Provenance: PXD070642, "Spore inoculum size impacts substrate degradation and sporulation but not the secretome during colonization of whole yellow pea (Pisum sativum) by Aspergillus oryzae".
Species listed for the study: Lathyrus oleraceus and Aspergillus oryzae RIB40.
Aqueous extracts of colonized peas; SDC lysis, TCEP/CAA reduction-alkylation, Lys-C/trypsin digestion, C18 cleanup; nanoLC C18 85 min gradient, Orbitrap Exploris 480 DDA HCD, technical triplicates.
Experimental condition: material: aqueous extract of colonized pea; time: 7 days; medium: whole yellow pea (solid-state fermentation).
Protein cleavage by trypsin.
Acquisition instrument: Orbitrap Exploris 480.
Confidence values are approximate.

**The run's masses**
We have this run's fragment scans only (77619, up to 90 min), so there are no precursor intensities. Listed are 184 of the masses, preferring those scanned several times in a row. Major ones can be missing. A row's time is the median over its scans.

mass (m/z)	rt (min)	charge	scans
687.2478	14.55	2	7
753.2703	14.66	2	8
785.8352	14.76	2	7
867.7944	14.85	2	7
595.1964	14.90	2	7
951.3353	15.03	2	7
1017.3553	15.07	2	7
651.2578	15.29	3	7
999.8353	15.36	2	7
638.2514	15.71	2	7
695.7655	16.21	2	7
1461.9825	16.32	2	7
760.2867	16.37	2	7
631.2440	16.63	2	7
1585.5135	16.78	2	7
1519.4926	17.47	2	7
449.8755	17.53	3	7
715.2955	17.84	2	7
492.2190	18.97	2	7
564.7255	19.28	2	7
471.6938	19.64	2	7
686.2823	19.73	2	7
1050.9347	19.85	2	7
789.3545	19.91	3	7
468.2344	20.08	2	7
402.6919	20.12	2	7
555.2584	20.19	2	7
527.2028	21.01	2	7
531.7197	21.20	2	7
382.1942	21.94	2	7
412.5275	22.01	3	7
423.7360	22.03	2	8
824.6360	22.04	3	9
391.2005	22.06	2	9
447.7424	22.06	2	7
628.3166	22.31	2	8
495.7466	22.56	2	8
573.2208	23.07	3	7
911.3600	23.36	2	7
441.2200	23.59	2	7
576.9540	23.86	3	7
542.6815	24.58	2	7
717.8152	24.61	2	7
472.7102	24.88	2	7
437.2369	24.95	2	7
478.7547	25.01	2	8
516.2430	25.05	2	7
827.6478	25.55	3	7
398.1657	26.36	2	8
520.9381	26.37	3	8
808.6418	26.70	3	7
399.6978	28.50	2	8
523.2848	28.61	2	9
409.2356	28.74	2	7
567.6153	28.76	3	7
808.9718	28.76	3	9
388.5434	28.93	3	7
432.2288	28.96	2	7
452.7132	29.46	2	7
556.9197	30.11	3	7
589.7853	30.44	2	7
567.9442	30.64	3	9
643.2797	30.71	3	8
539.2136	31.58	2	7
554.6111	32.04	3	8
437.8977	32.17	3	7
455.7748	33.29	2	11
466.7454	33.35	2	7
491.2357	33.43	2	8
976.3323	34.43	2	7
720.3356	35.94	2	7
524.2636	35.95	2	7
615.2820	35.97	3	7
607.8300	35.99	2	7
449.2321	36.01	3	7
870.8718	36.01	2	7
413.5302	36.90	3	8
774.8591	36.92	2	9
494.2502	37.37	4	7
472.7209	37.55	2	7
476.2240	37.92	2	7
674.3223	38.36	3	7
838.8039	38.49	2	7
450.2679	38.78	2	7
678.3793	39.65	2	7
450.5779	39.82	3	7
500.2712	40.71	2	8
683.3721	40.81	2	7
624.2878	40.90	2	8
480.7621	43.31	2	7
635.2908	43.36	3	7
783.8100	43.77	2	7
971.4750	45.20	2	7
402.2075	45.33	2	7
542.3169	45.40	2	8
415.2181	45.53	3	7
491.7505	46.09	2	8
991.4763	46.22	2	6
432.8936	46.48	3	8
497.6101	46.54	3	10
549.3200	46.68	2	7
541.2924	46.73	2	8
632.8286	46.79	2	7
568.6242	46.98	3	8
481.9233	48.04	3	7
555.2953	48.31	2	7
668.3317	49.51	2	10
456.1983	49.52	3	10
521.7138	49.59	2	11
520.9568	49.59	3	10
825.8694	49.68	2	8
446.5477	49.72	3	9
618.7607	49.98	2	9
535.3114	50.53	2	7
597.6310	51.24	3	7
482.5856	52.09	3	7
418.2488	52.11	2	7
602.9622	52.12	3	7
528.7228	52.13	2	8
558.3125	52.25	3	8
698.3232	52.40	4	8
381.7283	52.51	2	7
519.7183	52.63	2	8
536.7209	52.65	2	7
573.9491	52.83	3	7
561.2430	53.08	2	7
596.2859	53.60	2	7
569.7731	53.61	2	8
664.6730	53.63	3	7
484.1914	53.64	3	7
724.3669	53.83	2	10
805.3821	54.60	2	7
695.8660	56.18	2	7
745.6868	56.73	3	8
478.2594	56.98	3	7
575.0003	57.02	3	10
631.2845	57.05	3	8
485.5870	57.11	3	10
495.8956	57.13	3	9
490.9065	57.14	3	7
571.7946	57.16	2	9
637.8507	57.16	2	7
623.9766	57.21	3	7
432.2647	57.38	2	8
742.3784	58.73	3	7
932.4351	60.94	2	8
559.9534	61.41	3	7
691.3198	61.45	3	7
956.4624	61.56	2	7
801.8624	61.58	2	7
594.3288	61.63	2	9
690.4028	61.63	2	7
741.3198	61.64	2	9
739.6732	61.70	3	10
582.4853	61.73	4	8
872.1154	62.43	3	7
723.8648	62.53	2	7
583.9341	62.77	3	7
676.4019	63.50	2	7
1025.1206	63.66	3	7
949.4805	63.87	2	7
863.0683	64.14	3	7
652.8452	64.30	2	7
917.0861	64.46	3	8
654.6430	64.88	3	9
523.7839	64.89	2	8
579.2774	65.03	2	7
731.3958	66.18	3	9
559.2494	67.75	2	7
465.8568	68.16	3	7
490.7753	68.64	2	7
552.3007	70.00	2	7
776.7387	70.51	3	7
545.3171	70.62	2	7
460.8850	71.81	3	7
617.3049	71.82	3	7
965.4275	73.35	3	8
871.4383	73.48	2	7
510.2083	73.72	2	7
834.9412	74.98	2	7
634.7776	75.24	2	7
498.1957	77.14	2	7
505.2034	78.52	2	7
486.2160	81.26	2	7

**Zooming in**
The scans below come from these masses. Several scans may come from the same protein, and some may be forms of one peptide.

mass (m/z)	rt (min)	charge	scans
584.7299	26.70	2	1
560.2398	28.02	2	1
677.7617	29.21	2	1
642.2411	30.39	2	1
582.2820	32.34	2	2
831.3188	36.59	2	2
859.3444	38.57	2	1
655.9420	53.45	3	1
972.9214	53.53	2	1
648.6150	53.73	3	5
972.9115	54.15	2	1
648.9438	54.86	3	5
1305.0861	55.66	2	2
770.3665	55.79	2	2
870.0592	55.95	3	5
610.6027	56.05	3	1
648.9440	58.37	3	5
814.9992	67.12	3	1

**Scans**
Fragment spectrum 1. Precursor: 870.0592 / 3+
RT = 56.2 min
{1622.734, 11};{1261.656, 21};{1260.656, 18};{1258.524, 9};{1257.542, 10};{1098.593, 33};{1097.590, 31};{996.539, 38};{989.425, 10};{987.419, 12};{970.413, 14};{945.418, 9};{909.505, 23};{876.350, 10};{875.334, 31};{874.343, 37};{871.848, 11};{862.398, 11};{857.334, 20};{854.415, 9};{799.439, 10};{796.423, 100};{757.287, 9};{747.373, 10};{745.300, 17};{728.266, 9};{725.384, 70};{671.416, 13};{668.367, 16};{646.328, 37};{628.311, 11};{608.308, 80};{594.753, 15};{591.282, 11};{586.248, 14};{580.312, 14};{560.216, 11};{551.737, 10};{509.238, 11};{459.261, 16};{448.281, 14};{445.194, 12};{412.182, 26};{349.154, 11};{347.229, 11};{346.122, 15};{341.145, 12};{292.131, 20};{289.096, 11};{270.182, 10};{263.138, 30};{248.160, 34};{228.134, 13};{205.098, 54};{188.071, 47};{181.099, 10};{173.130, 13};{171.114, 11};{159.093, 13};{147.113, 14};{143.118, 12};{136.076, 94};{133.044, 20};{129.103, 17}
What each peak is:
147.113 → y1+ +K
248.160 → y2+ +T
347.229 → y3+ +V
448.281 → y4+ +T
668.367 → y6+ +GY
725.384 → y7+ +G
796.423 → y8+ +A
909.505 → y9+ +I
996.539 → y10+ +S
1097.590 → y11+ +T
1260.656 → y12+ +Y
289.096 → b2+ +C[Carbamidomethyl]Q
346.122 → b3+ +G
445.194 → b4+ +V
560.216 → b5+ +D
745.300 → b7+ +NA
874.343 → b8+ +E
987.419 → b9+ +L
129.103 → y1-H2O+
728.266 → b7-NH3+
133.044 → a1+
228.134 → int. LN
349.154 → int. AGGY
136.076 → Y immonium
1098.593 → y11+ isotope
1261.656 → y12+ isotope
Best match: C[Carbamidomethyl]QGVDNAELNSC[Carbamidomethyl]YTSIAGGYTVTK
Reliability: firm, 99%
Source protein: Inactive AA13 family lytic polysaccharide monooxygenase (AA13, Q2U8Y3)

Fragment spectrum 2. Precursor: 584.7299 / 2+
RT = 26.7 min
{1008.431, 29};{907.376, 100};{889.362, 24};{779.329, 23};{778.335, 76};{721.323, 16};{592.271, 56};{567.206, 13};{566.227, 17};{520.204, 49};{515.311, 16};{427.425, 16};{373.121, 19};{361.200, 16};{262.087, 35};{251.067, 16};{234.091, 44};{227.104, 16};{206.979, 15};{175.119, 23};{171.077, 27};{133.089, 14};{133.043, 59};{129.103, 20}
What each peak is:
175.119 → y1+ +R
361.200 → y2+ +W
592.271 → y4+ +AC[Carbamidomethyl]
721.323 → y5+ +E
778.335 → y6+ +G
907.376 → y7+ +E
1008.431 → y8+ +T
262.087 → b2+ +C[Carbamidomethyl]T
889.362 → y7-H2O+
373.121 → b3-H2O+
133.043 → a1+
234.091 → a2+
Best match: C[Carbamidomethyl]TEGEAC[Carbamidomethyl]WR
Reliability: firm, 99%
Source protein: Inactive AA13 family lytic polysaccharide monooxygenase (AA13, Q2U8Y3)

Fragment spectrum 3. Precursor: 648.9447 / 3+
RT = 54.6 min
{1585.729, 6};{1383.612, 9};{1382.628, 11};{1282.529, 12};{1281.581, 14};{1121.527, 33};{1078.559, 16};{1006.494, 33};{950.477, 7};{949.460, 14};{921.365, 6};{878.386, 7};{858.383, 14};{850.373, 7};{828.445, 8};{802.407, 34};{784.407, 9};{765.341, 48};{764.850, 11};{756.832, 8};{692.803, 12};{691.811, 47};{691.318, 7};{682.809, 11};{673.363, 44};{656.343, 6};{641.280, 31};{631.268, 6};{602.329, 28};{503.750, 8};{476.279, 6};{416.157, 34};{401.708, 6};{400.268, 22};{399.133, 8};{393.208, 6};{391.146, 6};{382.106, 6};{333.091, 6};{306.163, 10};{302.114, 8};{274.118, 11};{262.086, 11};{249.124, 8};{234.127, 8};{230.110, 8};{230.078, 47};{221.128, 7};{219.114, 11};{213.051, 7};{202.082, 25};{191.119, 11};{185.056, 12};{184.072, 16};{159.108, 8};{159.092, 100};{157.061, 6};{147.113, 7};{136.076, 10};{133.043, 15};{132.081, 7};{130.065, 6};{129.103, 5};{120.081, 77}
What each peak is:
147.113 → y1+ +K
400.268 → y3+ +RP
602.329 → y5+ +SD
673.363 → y6+ +A
802.407 → y7+ +E
401.708 → y7++
1006.494 → y9+ +GF
503.750 → y9++
1121.527 → y10+ +N[Deamidated]
641.280 → y11++ +C[Carbamidomethyl]
691.811 → y12++ +T
765.341 → y13++ +F
858.383 → y14++ +W
230.078 → b2+ +ND
416.157 → b3+ +W
129.103 → y1-H2O+
656.343 → y6-NH3+
784.407 → y7-H2O+
682.809 → y12-H2O++
756.832 → y13-NH3++
213.051 → b2-NH3+
399.133 → b3-NH3+
202.082 → a2+
221.128 → int. FT-CO
249.124 → int. FT
262.086 → int. TC[Carbamidomethyl]
274.118 → int. DW-CO
302.114 → int. DW
120.081 → F immonium
133.043 → C(cam) immonium
159.092 → W immonium
Best match: NDWFTC[Carbamidomethyl]N[Deamidated]GFEASDRPK
Reliability: firm, 99%
Source protein: Inactive AA13 family lytic polysaccharide monooxygenase (AA13, Q2U8Y3)

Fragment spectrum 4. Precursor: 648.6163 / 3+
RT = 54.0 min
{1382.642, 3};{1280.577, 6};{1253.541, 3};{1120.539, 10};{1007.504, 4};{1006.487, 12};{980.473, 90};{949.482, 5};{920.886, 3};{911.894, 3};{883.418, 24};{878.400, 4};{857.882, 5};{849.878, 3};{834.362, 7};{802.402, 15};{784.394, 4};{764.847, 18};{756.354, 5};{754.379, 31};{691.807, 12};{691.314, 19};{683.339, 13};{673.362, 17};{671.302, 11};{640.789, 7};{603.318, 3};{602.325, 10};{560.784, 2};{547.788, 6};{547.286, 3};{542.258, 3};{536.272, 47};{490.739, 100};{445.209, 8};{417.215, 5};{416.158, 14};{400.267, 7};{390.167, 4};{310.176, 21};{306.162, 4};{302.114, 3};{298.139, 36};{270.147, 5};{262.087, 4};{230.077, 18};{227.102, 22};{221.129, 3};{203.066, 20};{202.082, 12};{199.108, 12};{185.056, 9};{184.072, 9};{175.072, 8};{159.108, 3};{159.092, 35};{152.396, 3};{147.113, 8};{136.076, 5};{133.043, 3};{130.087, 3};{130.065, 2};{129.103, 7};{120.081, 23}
Against scan 3, this peptide measures about 0.99 Da lighter. The peaks in common include scan 3's b2+, b3+, y1+, y3+, y5+, y6+, y7+ and y9+. Shifted by that mass, divided by the ion's charge: scan 3's y10+ to 1120.539, y11++ to 640.789, y12++ to 691.314, y13++ to 764.847, y14++ to 857.882.
What each peak is:
147.113 → y1+ +K
400.267 → y3+ +RP
602.325 → y5+ +SD
673.362 → y6+ +A
802.402 → y7+ +E
949.482 → y8+ +F
1006.487 → y9+ +G
1120.539 → y10+ +N
1280.577 → y11+ +C[Carbamidomethyl]
640.789 → y11++
691.314 → y12++ +T
764.847 → y13++ +F
857.882 → y14++ +W
230.077 → b2+ +ND
416.158 → b3+ +W
129.103 → y1-H2O+
130.087 → y1-NH3+
784.394 → y7-H2O+
202.082 → a2+
120.081 → F immonium
133.043 → C(cam) immonium
159.092 → W immonium
Best match: NDWFTC[Carbamidomethyl]NGFEASDRPK
Reliability: firm, 99%
Source protein: Inactive AA13 family lytic polysaccharide monooxygenase (AA13, Q2U8Y3)
Probable second peptide in the scan: DSLPEAFPEYK/2 at m/z 648.31, with b2+ 203.066, y2+ 310.176, y4+ 536.272, y5+ 683.339, y6+ 754.379, y7+ 883.418, y8+ 980.473

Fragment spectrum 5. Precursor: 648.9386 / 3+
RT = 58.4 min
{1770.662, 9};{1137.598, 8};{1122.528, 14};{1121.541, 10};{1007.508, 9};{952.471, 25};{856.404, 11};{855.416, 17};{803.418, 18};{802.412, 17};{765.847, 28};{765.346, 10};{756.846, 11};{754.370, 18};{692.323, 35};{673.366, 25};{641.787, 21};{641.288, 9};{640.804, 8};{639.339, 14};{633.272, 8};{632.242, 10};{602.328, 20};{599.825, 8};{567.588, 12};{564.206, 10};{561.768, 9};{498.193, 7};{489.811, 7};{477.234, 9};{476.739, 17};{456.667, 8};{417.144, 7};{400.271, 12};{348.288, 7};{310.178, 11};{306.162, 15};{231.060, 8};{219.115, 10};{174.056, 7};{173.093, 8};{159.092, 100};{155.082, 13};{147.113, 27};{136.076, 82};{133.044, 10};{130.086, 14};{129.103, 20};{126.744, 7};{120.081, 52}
The same precursor as scan 3, but 4 min later. Recurring here: scan 3's y1+, y3+, y5+, y6+, y7+, y10+, y11++ and y13++.
What each peak is:
147.113 → y1+ +K
400.271 → y3+ +RP
602.328 → y5+ +SD
673.366 → y6+ +A
802.412 → y7+ +E
1121.541 → y10+ +N[Deamidated]GF
641.288 → y11++ +C[Carbamidomethyl]
765.346 → y13++ +FT
129.103 → y1-H2O+
130.086 → y1-NH3+
756.846 → y13-NH3++
120.081 → F immonium
133.044 → C(cam) immonium
159.092 → W immonium
803.418 → y7+ isotope
Best match: NDWFTC[Carbamidomethyl]N[Deamidated]GFEASDRPK
Reliability: tentative, 60%
Also possible: N[Deamidated]DWFTC[Carbamidomethyl]NGFEASDRPK, speculative, 20%
Same sequence; the site is what is uncertain.
Source protein: Inactive AA13 family lytic polysaccharide monooxygenase (AA13, Q2U8Y3)

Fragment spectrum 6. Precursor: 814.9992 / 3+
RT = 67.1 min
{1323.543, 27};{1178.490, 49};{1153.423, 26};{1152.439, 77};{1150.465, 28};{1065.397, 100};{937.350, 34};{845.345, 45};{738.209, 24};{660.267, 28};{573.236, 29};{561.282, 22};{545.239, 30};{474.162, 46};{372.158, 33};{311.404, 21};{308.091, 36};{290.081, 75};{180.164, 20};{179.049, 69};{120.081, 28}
What each peak is:
179.049 → y1+ +C[Carbamidomethyl]
308.091 → y2+ +E
1152.439 → y10+
937.350 → b8+
1065.397 → b10+ +AG
1178.490 → b11+ +L
290.081 → y2-H2O+
573.236 → int. PC[Carbamidomethyl]TDV
660.267 → int. PC[Carbamidomethyl]TDVS
120.081 → F immonium
Best match: QAAEDC[Carbamidomethyl]FDAGLLPC[Carbamidomethyl]TDVSGQEC[Carbamidomethyl]
Reliability: good, 90%
Source protein: Inactive AA13 family lytic polysaccharide monooxygenase (AA13, Q2U8Y3)

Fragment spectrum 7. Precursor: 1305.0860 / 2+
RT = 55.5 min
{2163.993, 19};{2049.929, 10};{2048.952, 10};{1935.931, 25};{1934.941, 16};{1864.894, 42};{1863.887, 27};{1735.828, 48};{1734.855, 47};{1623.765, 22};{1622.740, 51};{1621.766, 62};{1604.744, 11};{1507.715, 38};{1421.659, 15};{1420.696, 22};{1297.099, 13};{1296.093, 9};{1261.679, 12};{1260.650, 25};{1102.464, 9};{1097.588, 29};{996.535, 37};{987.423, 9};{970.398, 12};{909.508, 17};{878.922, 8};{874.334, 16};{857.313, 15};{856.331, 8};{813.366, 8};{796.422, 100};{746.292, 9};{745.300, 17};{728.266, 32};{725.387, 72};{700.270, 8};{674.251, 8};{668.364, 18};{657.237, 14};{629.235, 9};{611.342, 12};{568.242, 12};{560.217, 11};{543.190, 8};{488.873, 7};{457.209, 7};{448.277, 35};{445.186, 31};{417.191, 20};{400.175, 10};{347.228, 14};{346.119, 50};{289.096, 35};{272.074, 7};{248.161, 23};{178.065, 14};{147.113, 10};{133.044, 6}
What each peak is:
147.113 → y1+ +K
248.161 → y2+ +T
347.228 → y3+ +V
448.277 → y4+ +T
611.342 → y5+ +Y
668.364 → y6+ +G
725.387 → y7+ +G
796.422 → y8+ +A
909.508 → y9+ +I
996.535 → y10+ +S
1097.588 → y11+ +T
1260.650 → y12+ +Y
1420.696 → y13+ +C[Carbamidomethyl]
1507.715 → y14+ +S
1621.766 → y15+ +N
1734.855 → y16+ +L
1863.887 → y17+ +E
1934.941 → y18+ +A
2048.952 → y19+ +N
2163.993 → y20+ +D
289.096 → b2+ +C[Carbamidomethyl]Q
346.119 → b3+ +G
445.186 → b4+ +V
560.217 → b5+ +D
674.251 → b6+ +N
745.300 → b7+ +A
874.334 → b8+ +E
987.423 → b9+ +L
1604.744 → y15-NH3+
272.074 → b2-NH3+
543.190 → b5-NH3+
657.237 → b6-NH3+
728.266 → b7-NH3+
856.331 → b8-H2O+
857.313 → b8-NH3+
970.398 → b9-NH3+
133.044 → a1+
417.191 → a4+
1296.093 → precursor-NH3++
1864.894 → y17+ isotope
1935.931 → y18+ isotope
Best match: C[Carbamidomethyl]QGVDNAELNSC[Carbamidomethyl]YTSIAGGYTVTK isolated at M+1
Reliability: firm, 99%
Source protein: Inactive AA13 family lytic polysaccharide monooxygenase (AA13, Q2U8Y3)

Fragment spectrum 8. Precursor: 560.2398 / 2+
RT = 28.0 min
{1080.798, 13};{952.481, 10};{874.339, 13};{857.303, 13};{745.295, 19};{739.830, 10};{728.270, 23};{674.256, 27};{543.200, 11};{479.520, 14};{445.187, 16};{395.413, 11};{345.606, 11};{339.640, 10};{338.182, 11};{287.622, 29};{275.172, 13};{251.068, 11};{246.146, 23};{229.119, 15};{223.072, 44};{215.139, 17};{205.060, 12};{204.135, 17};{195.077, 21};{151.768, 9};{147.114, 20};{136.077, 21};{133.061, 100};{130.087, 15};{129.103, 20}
Relative to scan 1, this peptide measures about 1488.69 Da lighter. Shared peaks include scan 1's b4+, b7+ and b8+.
What each peak is:
133.061 → y1+ +N
246.146 → y2+ +L
445.187 → b4+
674.256 → b6+ +DN
745.295 → b7+ +A
874.339 → b8+ +E
229.119 → y2-NH3+
728.270 → b7-NH3+
Best match: C[Carbamidomethyl]QGVDNAELN
Reliability: firm, 99%
Source protein: Inactive AA13 family lytic polysaccharide monooxygenase (AA13, Q2U8Y3)

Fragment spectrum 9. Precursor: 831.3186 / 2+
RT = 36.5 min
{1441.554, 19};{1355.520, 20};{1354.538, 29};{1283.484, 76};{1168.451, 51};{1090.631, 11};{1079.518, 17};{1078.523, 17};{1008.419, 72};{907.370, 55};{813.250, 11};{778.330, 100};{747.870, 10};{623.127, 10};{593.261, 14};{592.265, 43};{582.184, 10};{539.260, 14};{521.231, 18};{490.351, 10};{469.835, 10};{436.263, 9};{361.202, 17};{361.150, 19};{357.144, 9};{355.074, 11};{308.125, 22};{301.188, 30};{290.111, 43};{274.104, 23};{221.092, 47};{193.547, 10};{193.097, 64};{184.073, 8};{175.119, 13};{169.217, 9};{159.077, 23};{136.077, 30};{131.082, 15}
Against scan 2, the neutral mass is about 493.18 Da heavier. Recurring here: that scan's y1+, y2+, y4+, y6+, y7+ and y8+.
What each peak is:
175.119 → y1+ +R
361.202 → y2+ +W
521.231 → y3+ +C[Carbamidomethyl]
592.265 → y4+ +A
778.330 → y6+ +GE
907.370 → y7+ +E
1008.419 → y8+ +T
1168.451 → y9+ +C[Carbamidomethyl]
1283.484 → y10+ +D
1354.538 → y11+ +A
1441.554 → y12+ +S
221.092 → b2+ +GY
308.125 → b3+ +S
290.111 → b3-H2O+
361.150 → b4-H2O+
193.097 → a2+
131.082 → int. SA-CO
159.077 → int. SA
274.104 → int. SAD
136.077 → Y immonium
Best match: GYSADC[Carbamidomethyl]TEGEAC[Carbamidomethyl]WR
Reliability: firm, 99%
Source protein: Inactive AA13 family lytic polysaccharide monooxygenase (AA13, Q2U8Y3)

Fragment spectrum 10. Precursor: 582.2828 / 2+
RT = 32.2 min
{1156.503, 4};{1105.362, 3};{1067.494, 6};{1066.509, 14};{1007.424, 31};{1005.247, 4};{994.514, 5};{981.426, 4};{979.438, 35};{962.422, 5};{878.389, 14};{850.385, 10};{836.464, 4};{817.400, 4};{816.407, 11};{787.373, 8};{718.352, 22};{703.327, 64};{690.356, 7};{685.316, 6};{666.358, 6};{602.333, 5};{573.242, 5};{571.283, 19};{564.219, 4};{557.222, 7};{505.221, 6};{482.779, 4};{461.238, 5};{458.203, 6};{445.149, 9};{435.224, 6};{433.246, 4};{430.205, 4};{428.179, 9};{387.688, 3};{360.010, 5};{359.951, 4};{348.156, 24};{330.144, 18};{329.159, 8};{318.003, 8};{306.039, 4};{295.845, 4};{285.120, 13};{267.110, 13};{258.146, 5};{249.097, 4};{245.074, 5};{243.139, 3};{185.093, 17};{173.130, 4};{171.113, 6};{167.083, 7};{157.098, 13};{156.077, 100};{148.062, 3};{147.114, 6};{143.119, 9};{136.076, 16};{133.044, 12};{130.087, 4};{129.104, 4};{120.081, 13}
What each peak is:
147.114 → y1+ +K
505.221 → y4+ +NDE
703.327 → y6+ +PT
816.407 → y7+ +L
1066.509 → y9+ +SY
185.093 → b2+ +PS
348.156 → b3+ +Y
461.238 → b4+ +L
129.104 → y1-H2O+
130.087 → y1-NH3+
258.146 → y2-H2O+
685.316 → y6-H2O+
167.083 → b2-H2O+
330.144 → b3-H2O+
157.098 → a2+
433.246 → a4+
428.179 → int. PTND
557.222 → int. PTNDE
136.076 → Y immonium
Best match: PSYLPTNDEK
Reliability: firm, 99%
Source protein: Inactive AA13 family lytic polysaccharide monooxygenase (AA13, Q2U8Y3)

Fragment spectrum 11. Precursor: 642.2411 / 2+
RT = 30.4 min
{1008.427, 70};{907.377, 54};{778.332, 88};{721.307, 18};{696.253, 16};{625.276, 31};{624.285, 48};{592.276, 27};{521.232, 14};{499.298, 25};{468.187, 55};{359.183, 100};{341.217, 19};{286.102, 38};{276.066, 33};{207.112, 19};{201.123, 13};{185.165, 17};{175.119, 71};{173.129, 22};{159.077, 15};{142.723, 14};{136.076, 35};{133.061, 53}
Against scan 2, this peptide measures about 115.02 Da heavier. The peaks in common include that scan's y1+, y4+, y5+, y6+, y7+ and y8+.
What each peak is:
175.119 → y1+ +R
521.232 → y3+ +C[Carbamidomethyl]W
592.276 → y4+ +A
721.307 → y5+ +E
778.332 → y6+ +G
907.377 → y7+ +E
1008.427 → y8+ +T
276.066 → b2+ +DC[Carbamidomethyl]
Best match: DC[Carbamidomethyl]TEGEAC[Carbamidomethyl]WR
Reliability: firm, 99%
Source protein: Inactive AA13 family lytic polysaccharide monooxygenase (AA13, Q2U8Y3)

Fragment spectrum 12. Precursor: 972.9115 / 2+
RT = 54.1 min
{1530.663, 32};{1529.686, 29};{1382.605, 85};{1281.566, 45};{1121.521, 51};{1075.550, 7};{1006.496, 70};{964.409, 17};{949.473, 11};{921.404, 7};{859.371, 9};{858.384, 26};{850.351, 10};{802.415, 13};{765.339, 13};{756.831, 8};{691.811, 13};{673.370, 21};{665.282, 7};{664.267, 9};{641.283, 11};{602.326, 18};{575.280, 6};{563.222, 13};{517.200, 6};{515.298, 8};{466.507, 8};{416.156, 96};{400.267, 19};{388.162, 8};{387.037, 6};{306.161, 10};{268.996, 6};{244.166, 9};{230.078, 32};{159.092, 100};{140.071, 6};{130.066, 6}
The same neutral mass as scan 3, at another charge and at about the same time. The peaks in common include scan 3's y6+, y7+, y9+, y10+, y11++, y12++, y13++ and y14++.
What each peak is:
244.166 → y2+ +PK
400.267 → y3+ +R
515.298 → y4+ +D
602.326 → y5+ +S
673.370 → y6+ +A
802.415 → y7+ +E
949.473 → y8+ +F
1006.496 → y9+ +G
1121.521 → y10+ +N[Deamidated]
1281.566 → y11+ +C[Carbamidomethyl]
641.283 → y11++
1382.605 → y12+ +T
691.811 → y12++
1529.686 → y13+ +F
765.339 → y13++
858.384 → y14++ +W
230.078 → b2+ +ND
416.156 → b3+ +W
563.222 → b4+ +F
664.267 → b5+ +T
756.831 → y13-NH3++
388.162 → a3+
964.409 → precursor-NH3++
159.092 → W immonium
Best match: NDWFTC[Carbamidomethyl]N[Deamidated]GFEASDRPK
Reliability: firm, 99%
Source protein: Inactive AA13 family lytic polysaccharide monooxygenase (AA13, Q2U8Y3)

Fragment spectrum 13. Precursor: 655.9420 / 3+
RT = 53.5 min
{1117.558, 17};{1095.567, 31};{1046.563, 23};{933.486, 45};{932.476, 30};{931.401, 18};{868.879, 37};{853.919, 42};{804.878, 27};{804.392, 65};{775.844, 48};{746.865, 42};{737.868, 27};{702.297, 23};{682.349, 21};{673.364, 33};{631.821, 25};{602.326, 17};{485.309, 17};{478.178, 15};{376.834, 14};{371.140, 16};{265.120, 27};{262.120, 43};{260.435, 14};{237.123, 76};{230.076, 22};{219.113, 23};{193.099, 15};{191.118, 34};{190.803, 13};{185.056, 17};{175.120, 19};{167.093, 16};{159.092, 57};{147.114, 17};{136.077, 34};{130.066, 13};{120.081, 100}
What each peak is:
147.114 → y1+ +K
602.326 → y5+
673.364 → y6+ +A
702.297 → y12++
775.844 → y13++ +F
868.879 → y14++ +W
230.076 → b2+ +ND
120.081 → F immonium
159.092 → W immonium
Best match: NDWFTC[Carbamidomethyl]NGFEASDRPK and a sodium ion in place of a proton (+21.982 Da), position not fixed by the fragments
Reliability: tentative, 40%
Source protein: Inactive AA13 family lytic polysaccharide monooxygenase (AA13, Q2U8Y3), if the peptide is right

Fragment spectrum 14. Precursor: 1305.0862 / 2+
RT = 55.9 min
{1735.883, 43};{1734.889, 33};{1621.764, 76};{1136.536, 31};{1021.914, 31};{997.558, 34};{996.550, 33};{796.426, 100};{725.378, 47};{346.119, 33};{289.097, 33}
What each peak is:
725.378 → y7+
796.426 → y8+ +A
996.550 → y10+ +SI
1621.764 → y15+
289.097 → b2+ +C[Carbamidomethyl]Q
346.119 → b3+ +G
997.558 → y10+ isotope
Best match: C[Carbamidomethyl]QGVDNAELNSC[Carbamidomethyl]YTSIAGGYTVTK isolated at M+1
Reliability: good, 85%
Source protein: Inactive AA13 family lytic polysaccharide monooxygenase (AA13, Q2U8Y3)

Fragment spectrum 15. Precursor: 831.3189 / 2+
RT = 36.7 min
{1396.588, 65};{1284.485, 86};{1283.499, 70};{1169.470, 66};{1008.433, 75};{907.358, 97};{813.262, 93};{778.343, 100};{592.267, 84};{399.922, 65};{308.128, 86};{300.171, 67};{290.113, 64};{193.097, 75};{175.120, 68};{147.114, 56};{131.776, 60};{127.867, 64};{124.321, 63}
Same precursor as scan 9 and at about the same time. The peaks in common include that scan's b3+, y1+, y4+, y6+, y7+, y8+ and y10+.
What each peak is:
175.120 → y1+ +R
592.267 → y4+ +AC[Carbamidomethyl]W
778.343 → y6+ +GE
907.358 → y7+ +E
1008.433 → y8+ +T
1283.499 → y10+ +DC[Carbamidomethyl]
308.128 → b3+ +GYS
290.113 → b3-H2O+
193.097 → a2+
Best match: GYSADC[Carbamidomethyl]TEGEAC[Carbamidomethyl]WR
Reliability: firm, 99%
Source protein: Inactive AA13 family lytic polysaccharide monooxygenase (AA13, Q2U8Y3)

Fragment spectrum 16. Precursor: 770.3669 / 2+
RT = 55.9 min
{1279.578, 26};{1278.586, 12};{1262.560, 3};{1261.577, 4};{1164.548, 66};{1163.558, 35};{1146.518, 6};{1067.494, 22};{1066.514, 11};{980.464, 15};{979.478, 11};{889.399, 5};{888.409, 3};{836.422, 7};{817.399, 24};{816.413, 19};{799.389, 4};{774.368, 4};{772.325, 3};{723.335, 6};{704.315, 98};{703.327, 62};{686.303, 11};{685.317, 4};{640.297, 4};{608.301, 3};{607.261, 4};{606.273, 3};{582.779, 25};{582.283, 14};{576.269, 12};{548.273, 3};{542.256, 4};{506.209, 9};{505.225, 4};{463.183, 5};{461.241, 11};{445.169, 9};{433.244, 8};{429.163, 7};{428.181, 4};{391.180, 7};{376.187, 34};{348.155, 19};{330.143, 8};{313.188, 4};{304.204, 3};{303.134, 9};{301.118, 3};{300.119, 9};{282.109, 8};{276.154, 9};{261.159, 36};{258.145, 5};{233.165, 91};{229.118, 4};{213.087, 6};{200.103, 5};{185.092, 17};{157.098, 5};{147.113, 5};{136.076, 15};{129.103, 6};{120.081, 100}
What each peak is:
147.113 → y1+ +K
276.154 → y2+ +E
391.180 → y3+ +D
506.209 → y4+ +N[Deamidated]
607.261 → y5+ +T
704.315 → y6+ +P
817.399 → y7+ +L
980.464 → y8+ +Y
1067.494 → y9+ +S
1164.548 → y10+ +P
582.779 → y10++
1279.578 → y11+ +D
640.297 → y11++
261.159 → b2+ +FL
376.187 → b3+ +D
723.335 → b6+ +PSY
836.422 → b7+ +L
129.103 → y1-H2O+
258.145 → y2-H2O+
686.303 → y6-H2O+
799.389 → y7-H2O+
1146.518 → y10-H2O+
1261.577 → y11-H2O+
1262.560 → y11-NH3+
542.256 → b5-H2O+
233.165 → a2+
157.098 → int. PS-CO
185.092 → int. PS
213.087 → int. DP
229.118 → int. LD
282.109 → int. DPS-H2O
300.119 → int. DPS
348.155 → int. PSY
429.163 → int. PTN[Deamidated]D
461.241 → int. PSYL
463.183 → int. DPSY
120.081 → F immonium
136.076 → Y immonium
Best match: FLDPSYLPTN[Deamidated]DEK
Reliability: good, 95%
Source protein: Inactive AA13 family lytic polysaccharide monooxygenase (AA13, Q2U8Y3)

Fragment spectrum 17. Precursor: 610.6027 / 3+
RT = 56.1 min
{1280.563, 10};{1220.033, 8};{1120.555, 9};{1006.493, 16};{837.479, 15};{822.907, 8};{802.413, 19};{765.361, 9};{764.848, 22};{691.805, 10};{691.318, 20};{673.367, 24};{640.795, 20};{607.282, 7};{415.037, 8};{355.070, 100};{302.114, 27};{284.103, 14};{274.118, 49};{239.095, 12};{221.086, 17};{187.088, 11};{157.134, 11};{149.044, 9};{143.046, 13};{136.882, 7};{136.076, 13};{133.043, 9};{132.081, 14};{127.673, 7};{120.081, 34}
Compared with scan 4, the neutral mass is about 114.04 Da lighter. Shared peaks include scan 4's y6+, y7+, y9+, y10+, y11+, y11++, y12++ and y13++. Shifted by that mass: that scan's b3+ to 302.114 (b2+ here).
What each peak is:
673.367 → y6+
802.413 → y7+ +E
1006.493 → y9+ +GF
1120.555 → y10+ +N
1280.563 → y11+ +C[Carbamidomethyl]
640.795 → y11++
691.318 → y12++ +T
764.848 → y13++ +F
302.114 → b2+ +DW
284.103 → b2-H2O+
274.118 → a2+
120.081 → F immonium
133.043 → C(cam) immonium
Best match: DWFTC[Carbamidomethyl]NGFEASDRPK
Reliability: firm, 99%
Source protein: Inactive AA13 family lytic polysaccharide monooxygenase (AA13, Q2U8Y3)

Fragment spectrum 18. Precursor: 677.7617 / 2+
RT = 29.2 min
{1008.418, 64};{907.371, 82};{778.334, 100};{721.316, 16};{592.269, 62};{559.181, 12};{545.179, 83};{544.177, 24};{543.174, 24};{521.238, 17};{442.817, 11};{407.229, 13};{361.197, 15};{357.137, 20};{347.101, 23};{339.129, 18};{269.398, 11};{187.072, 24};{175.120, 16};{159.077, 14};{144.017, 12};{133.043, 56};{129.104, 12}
Against scan 11, the neutral mass is about 71.04 Da heavier. The peaks in common include scan 11's y1+, y3+, y4+, y5+, y6+, y7+ and y8+. Moved by the same mass: that scan's b2+ to 347.101 (b3+ here).
What each peak is:
175.120 → y1+ +R
361.197 → y2+ +W
521.238 → y3+ +C[Carbamidomethyl]
592.269 → y4+ +A
721.316 → y5+ +E
778.334 → y6+ +G
907.371 → y7+ +E
1008.418 → y8+ +T
187.072 → b2+ +AD
347.101 → b3+ +C[Carbamidomethyl]
559.181 → b5-H2O+
159.077 → a2+
133.043 → C(cam) immonium
Best match: ADC[Carbamidomethyl]TEGEAC[Carbamidomethyl]WR
Reliability: firm, 99%
Source protein: Inactive AA13 family lytic polysaccharide monooxygenase (AA13, Q2U8Y3)

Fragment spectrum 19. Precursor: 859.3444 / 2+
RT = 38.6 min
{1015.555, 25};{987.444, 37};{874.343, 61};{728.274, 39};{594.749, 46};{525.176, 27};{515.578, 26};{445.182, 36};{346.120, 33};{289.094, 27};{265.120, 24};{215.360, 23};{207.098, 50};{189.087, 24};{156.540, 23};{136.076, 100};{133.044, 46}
Against scan 1, the neutral mass is about 890.48 Da lighter. The peaks in common include that scan's b2+, b3+ and b8+.
What each peak is:
207.098 → y2+ +TS
289.094 → b2+ +C[Carbamidomethyl]Q
346.120 → b3+ +G
445.182 → b4+ +V
874.343 → b8+
189.087 → y2-H2O+
728.274 → b7-NH3+
133.044 → a1+
265.120 → int. YT
525.176 → int. NSC[Carbamidomethyl]Y
136.076 → Y immonium
Best match: C[Carbamidomethyl]QGVDNAELNSC[Carbamidomethyl]YTS
Reliability: good, 90%
Source protein: Inactive AA13 family lytic polysaccharide monooxygenase (AA13, Q2U8Y3)

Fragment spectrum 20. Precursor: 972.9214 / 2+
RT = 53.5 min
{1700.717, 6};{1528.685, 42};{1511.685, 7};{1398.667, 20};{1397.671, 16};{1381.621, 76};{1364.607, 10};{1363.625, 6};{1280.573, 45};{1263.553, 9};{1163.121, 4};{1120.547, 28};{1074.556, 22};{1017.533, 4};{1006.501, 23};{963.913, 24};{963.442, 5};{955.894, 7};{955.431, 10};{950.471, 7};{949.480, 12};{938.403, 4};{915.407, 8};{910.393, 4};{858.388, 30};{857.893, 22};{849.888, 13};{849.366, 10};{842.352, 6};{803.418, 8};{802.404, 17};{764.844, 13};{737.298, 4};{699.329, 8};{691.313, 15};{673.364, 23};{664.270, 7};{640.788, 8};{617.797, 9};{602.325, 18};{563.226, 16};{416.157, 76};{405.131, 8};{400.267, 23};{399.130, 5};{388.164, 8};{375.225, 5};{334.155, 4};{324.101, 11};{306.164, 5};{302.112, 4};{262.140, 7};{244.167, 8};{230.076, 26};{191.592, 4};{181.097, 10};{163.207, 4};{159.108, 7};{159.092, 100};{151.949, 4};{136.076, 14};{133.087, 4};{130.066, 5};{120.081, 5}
What each peak is:
244.167 → y2+ +PK
400.267 → y3+ +R
602.325 → y5+ +SD
673.364 → y6+ +A
802.404 → y7+ +E
949.480 → y8+ +F
1006.501 → y9+ +G
1120.547 → y10+ +N
1280.573 → y11+ +C[Carbamidomethyl]
640.788 → y11++
1381.621 → y12+ +T
691.313 → y12++
1528.685 → y13+ +F
764.844 → y13++
857.893 → y14++ +W
915.407 → y15++ +D
230.076 → b2+ +ND
416.157 → b3+ +W
563.226 → b4+ +F
664.270 → b5+ +T
1263.553 → y11-NH3+
1363.625 → y12-H2O+
1364.607 → y12-NH3+
1511.685 → y13-NH3+
849.366 → y14-NH3++
399.130 → b3-NH3+
388.164 → a3+
963.913 → precursor-NH3++
302.112 → int. DW
334.155 → int. WF
120.081 → F immonium
159.092 → W immonium
858.388 → y14++ isotope
Best match: NDWFTC[Carbamidomethyl]NGFEASDRPK isolated at M+1
Reliability: firm, 99%
Source protein: Inactive AA13 family lytic polysaccharide monooxygenase (AA13, Q2U8Y3)

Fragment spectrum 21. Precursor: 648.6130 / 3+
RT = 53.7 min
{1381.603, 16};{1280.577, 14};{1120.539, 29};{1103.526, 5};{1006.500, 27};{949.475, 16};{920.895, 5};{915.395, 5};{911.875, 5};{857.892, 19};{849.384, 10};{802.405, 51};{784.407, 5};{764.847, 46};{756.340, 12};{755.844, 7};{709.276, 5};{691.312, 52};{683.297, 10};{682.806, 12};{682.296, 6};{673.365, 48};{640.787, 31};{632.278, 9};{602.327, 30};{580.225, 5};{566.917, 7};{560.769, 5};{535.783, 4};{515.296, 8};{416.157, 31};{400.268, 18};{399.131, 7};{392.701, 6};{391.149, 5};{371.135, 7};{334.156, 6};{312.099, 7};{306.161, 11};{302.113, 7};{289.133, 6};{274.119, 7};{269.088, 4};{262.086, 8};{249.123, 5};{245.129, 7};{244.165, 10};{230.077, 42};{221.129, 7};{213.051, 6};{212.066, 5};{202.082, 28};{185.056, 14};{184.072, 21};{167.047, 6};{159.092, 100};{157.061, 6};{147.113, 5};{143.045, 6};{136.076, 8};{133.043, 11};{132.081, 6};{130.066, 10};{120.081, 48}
Same precursor as scan 4 and at about the same time. Recurring here: scan 4's y8+, y9+, y10+, y11+, y11++, y12++, y13++ and y14++.
What each peak is:
147.113 → y1+ +K
244.165 → y2+ +P
400.268 → y3+ +R
515.296 → y4+ +D
602.327 → y5+ +S
673.365 → y6+ +A
802.405 → y7+ +E
949.475 → y8+ +F
1006.500 → y9+ +G
1120.539 → y10+ +N
560.769 → y10++
1280.577 → y11+ +C[Carbamidomethyl]
640.787 → y11++
1381.603 → y12+ +T
691.312 → y12++
764.847 → y13++ +F
857.892 → y14++ +W
915.395 → y15++ +D
230.077 → b2+ +ND
416.157 → b3+ +W
392.701 → y7-H2O++
1103.526 → y10-NH3+
632.278 → y11-NH3++
682.806 → y12-NH3++
755.844 → y13-H2O++
756.340 → y13-NH3++
849.384 → y14-NH3++
212.066 → b2-H2O+
213.051 → b2-NH3+
399.131 → b3-NH3+
202.082 → a2+
221.129 → int. FT-CO
249.123 → int. FT
262.086 → int. TC[Carbamidomethyl]
274.119 → int. DW-CO
302.113 → int. DW
306.161 → int. WF-CO
334.156 → int. WF
120.081 → F immonium
133.043 → C(cam) immonium
159.092 → W immonium
Best match: NDWFTC[Carbamidomethyl]NGFEASDRPK
Reliability: firm, 99%
Source protein: Inactive AA13 family lytic polysaccharide monooxygenase (AA13, Q2U8Y3)

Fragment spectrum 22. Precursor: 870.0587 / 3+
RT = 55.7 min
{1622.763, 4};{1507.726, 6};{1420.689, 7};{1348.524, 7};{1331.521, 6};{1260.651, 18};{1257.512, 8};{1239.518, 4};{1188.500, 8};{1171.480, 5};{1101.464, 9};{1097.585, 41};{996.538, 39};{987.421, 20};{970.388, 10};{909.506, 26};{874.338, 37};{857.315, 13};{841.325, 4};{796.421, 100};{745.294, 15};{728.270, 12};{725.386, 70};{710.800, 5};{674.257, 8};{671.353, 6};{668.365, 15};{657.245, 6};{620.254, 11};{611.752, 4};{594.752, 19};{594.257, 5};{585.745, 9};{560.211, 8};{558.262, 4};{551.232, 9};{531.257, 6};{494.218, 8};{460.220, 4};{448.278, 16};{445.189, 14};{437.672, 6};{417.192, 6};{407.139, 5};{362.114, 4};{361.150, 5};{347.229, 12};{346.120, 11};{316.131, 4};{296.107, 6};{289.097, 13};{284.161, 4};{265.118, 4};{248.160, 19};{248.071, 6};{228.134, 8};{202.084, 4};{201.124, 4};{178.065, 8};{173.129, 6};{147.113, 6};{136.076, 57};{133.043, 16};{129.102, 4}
The same precursor as scan 1 and at about the same time. Shared peaks include scan 1's y4+, y6+, y7+, y8+, y9+, y10+, y11+ and y12+.
What each peak is:
147.113 → y1+ +K
248.160 → y2+ +T
347.229 → y3+ +V
448.278 → y4+ +T
668.365 → y6+ +GY
725.386 → y7+ +G
796.421 → y8+ +A
909.506 → y9+ +I
996.538 → y10+ +S
1097.585 → y11+ +T
1260.651 → y12+ +Y
1420.689 → y13+ +C[Carbamidomethyl]
1507.726 → y14+ +S
289.097 → b2+ +C[Carbamidomethyl]Q
346.120 → b3+ +G
445.189 → b4+ +V
560.211 → b5+ +D
674.257 → b6+ +N
745.294 → b7+ +A
874.338 → b8+ +E
987.421 → b9+ +L
1101.464 → b10+ +N
1188.500 → b11+ +S
1348.524 → b12+ +C[Carbamidomethyl]
129.102 → y1-H2O+
728.270 → b7-NH3+
857.315 → b8-NH3+
970.388 → b9-NH3+
1171.480 → b11-NH3+
133.043 → a1+
417.192 → a4+
173.129 → int. SI-CO
201.124 → int. SI
202.084 → int. NS
228.134 → int. LN
248.071 → int. SC[Carbamidomethyl]
265.118 → int. YT
362.114 → int. NSC[Carbamidomethyl]
136.076 → Y immonium
Best match: C[Carbamidomethyl]QGVDNAELNSC[Carbamidomethyl]YTSIAGGYTVTK
Reliability: firm, 99%
Source protein: Inactive AA13 family lytic polysaccharide monooxygenase (AA13, Q2U8Y3)

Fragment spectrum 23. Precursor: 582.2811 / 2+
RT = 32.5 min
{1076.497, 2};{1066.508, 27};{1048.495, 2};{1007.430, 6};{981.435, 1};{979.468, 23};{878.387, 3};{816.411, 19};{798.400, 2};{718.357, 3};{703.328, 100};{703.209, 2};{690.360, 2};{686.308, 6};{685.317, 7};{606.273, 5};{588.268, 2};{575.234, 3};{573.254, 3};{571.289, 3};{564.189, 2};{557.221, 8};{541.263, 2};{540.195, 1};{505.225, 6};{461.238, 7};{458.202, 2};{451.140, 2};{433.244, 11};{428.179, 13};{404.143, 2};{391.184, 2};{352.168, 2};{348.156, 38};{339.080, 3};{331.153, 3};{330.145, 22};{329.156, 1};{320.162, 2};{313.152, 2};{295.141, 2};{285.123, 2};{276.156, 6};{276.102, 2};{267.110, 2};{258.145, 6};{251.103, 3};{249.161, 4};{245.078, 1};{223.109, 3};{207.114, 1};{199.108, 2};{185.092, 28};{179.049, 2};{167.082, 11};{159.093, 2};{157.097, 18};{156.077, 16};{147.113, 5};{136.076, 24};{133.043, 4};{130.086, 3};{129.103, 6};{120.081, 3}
Same precursor as scan 10 and at about the same time. Recurring here: that scan's b2+, b3+, b4+, y1+, y4+, y6+, y7+ and y9+.
What each peak is:
147.113 → y1+ +K
276.156 → y2+ +E
391.184 → y3+ +D
505.225 → y4+ +N
606.273 → y5+ +T
703.328 → y6+ +P
352.168 → y6++
816.411 → y7+ +L
979.468 → y8+ +Y
1066.508 → y9+ +S
185.092 → b2+ +PS
348.156 → b3+ +Y
461.238 → b4+ +L
129.103 → y1-H2O+
130.086 → y1-NH3+
258.145 → y2-H2O+
588.268 → y5-H2O+
685.317 → y6-H2O+
798.400 → y7-H2O+
1048.495 → y9-H2O+
167.082 → b2-H2O+
330.145 → b3-H2O+
157.097 → a2+
320.162 → a3+
433.244 → a4+
199.108 → int. PT
223.109 → int. SY-CO
245.078 → int. DE
251.103 → int. SY
295.141 → int. PTN-H2O
313.152 → int. PTN
428.179 → int. PTND
557.221 → int. PTNDE
136.076 → Y immonium
Best match: PSYLPTNDEK
Reliability: firm, 99%
Source protein: Inactive AA13 family lytic polysaccharide monooxygenase (AA13, Q2U8Y3)

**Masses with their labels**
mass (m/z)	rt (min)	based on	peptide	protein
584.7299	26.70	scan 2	C[Carbamidomethyl]TEGEAC[Carbamidomethyl]WR	AA13
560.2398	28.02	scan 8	C[Carbamidomethyl]QGVDNAELN	AA13
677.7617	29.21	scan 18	ADC[Carbamidomethyl]TEGEAC[Carbamidomethyl]WR	AA13
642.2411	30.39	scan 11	DC[Carbamidomethyl]TEGEAC[Carbamidomethyl]WR	AA13
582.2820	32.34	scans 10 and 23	PSYLPTNDEK	AA13
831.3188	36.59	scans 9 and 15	GYSADC[Carbamidomethyl]TEGEAC[Carbamidomethyl]WR	AA13
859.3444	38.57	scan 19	C[Carbamidomethyl]QGVDNAELNSC[Carbamidomethyl]YTS	AA13
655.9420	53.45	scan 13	NDWFTC[Carbamidomethyl]NGFEASDRPK with a sodium ion in place of a proton (+21.982 Da) (unlocalised) (only a guess)	AA13, if the peptide is right
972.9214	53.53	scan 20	NDWFTC[Carbamidomethyl]NGFEASDRPK isolated at M+1	AA13
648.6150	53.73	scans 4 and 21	NDWFTC[Carbamidomethyl]NGFEASDRPK	AA13
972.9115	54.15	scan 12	NDWFTC[Carbamidomethyl]N[Deamidated]GFEASDRPK	AA13
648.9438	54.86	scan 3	NDWFTC[Carbamidomethyl]N[Deamidated]GFEASDRPK	AA13
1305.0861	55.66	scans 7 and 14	C[Carbamidomethyl]QGVDNAELNSC[Carbamidomethyl]YTSIAGGYTVTK isolated at M+1	AA13
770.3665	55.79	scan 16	FLDPSYLPTN[Deamidated]DEK	AA13
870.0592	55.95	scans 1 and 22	C[Carbamidomethyl]QGVDNAELNSC[Carbamidomethyl]YTSIAGGYTVTK	AA13
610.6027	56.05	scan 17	DWFTC[Carbamidomethyl]NGFEASDRPK	AA13
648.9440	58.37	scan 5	NDWFTC[Carbamidomethyl]N[Deamidated]GFEASDRPK (site uncertain)	AA13
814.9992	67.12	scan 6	QAAEDC[Carbamidomethyl]FDAGLLPC[Carbamidomethyl]TDVSGQEC[Carbamidomethyl]	AA13

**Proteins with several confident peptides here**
- Scans 1, 2, 3, 4, 5, 6, 7, 8, 9, 10, 11, 12, 14, 15, 16, 17, 18, 19, 20, 21, 22 and 23: 12 peptides of Inactive AA13 family lytic polysaccharide monooxygenase (AA13, Q2U8Y3). These scans cover residues 155-243 of its 279 residues. Scan 13 may belong here too.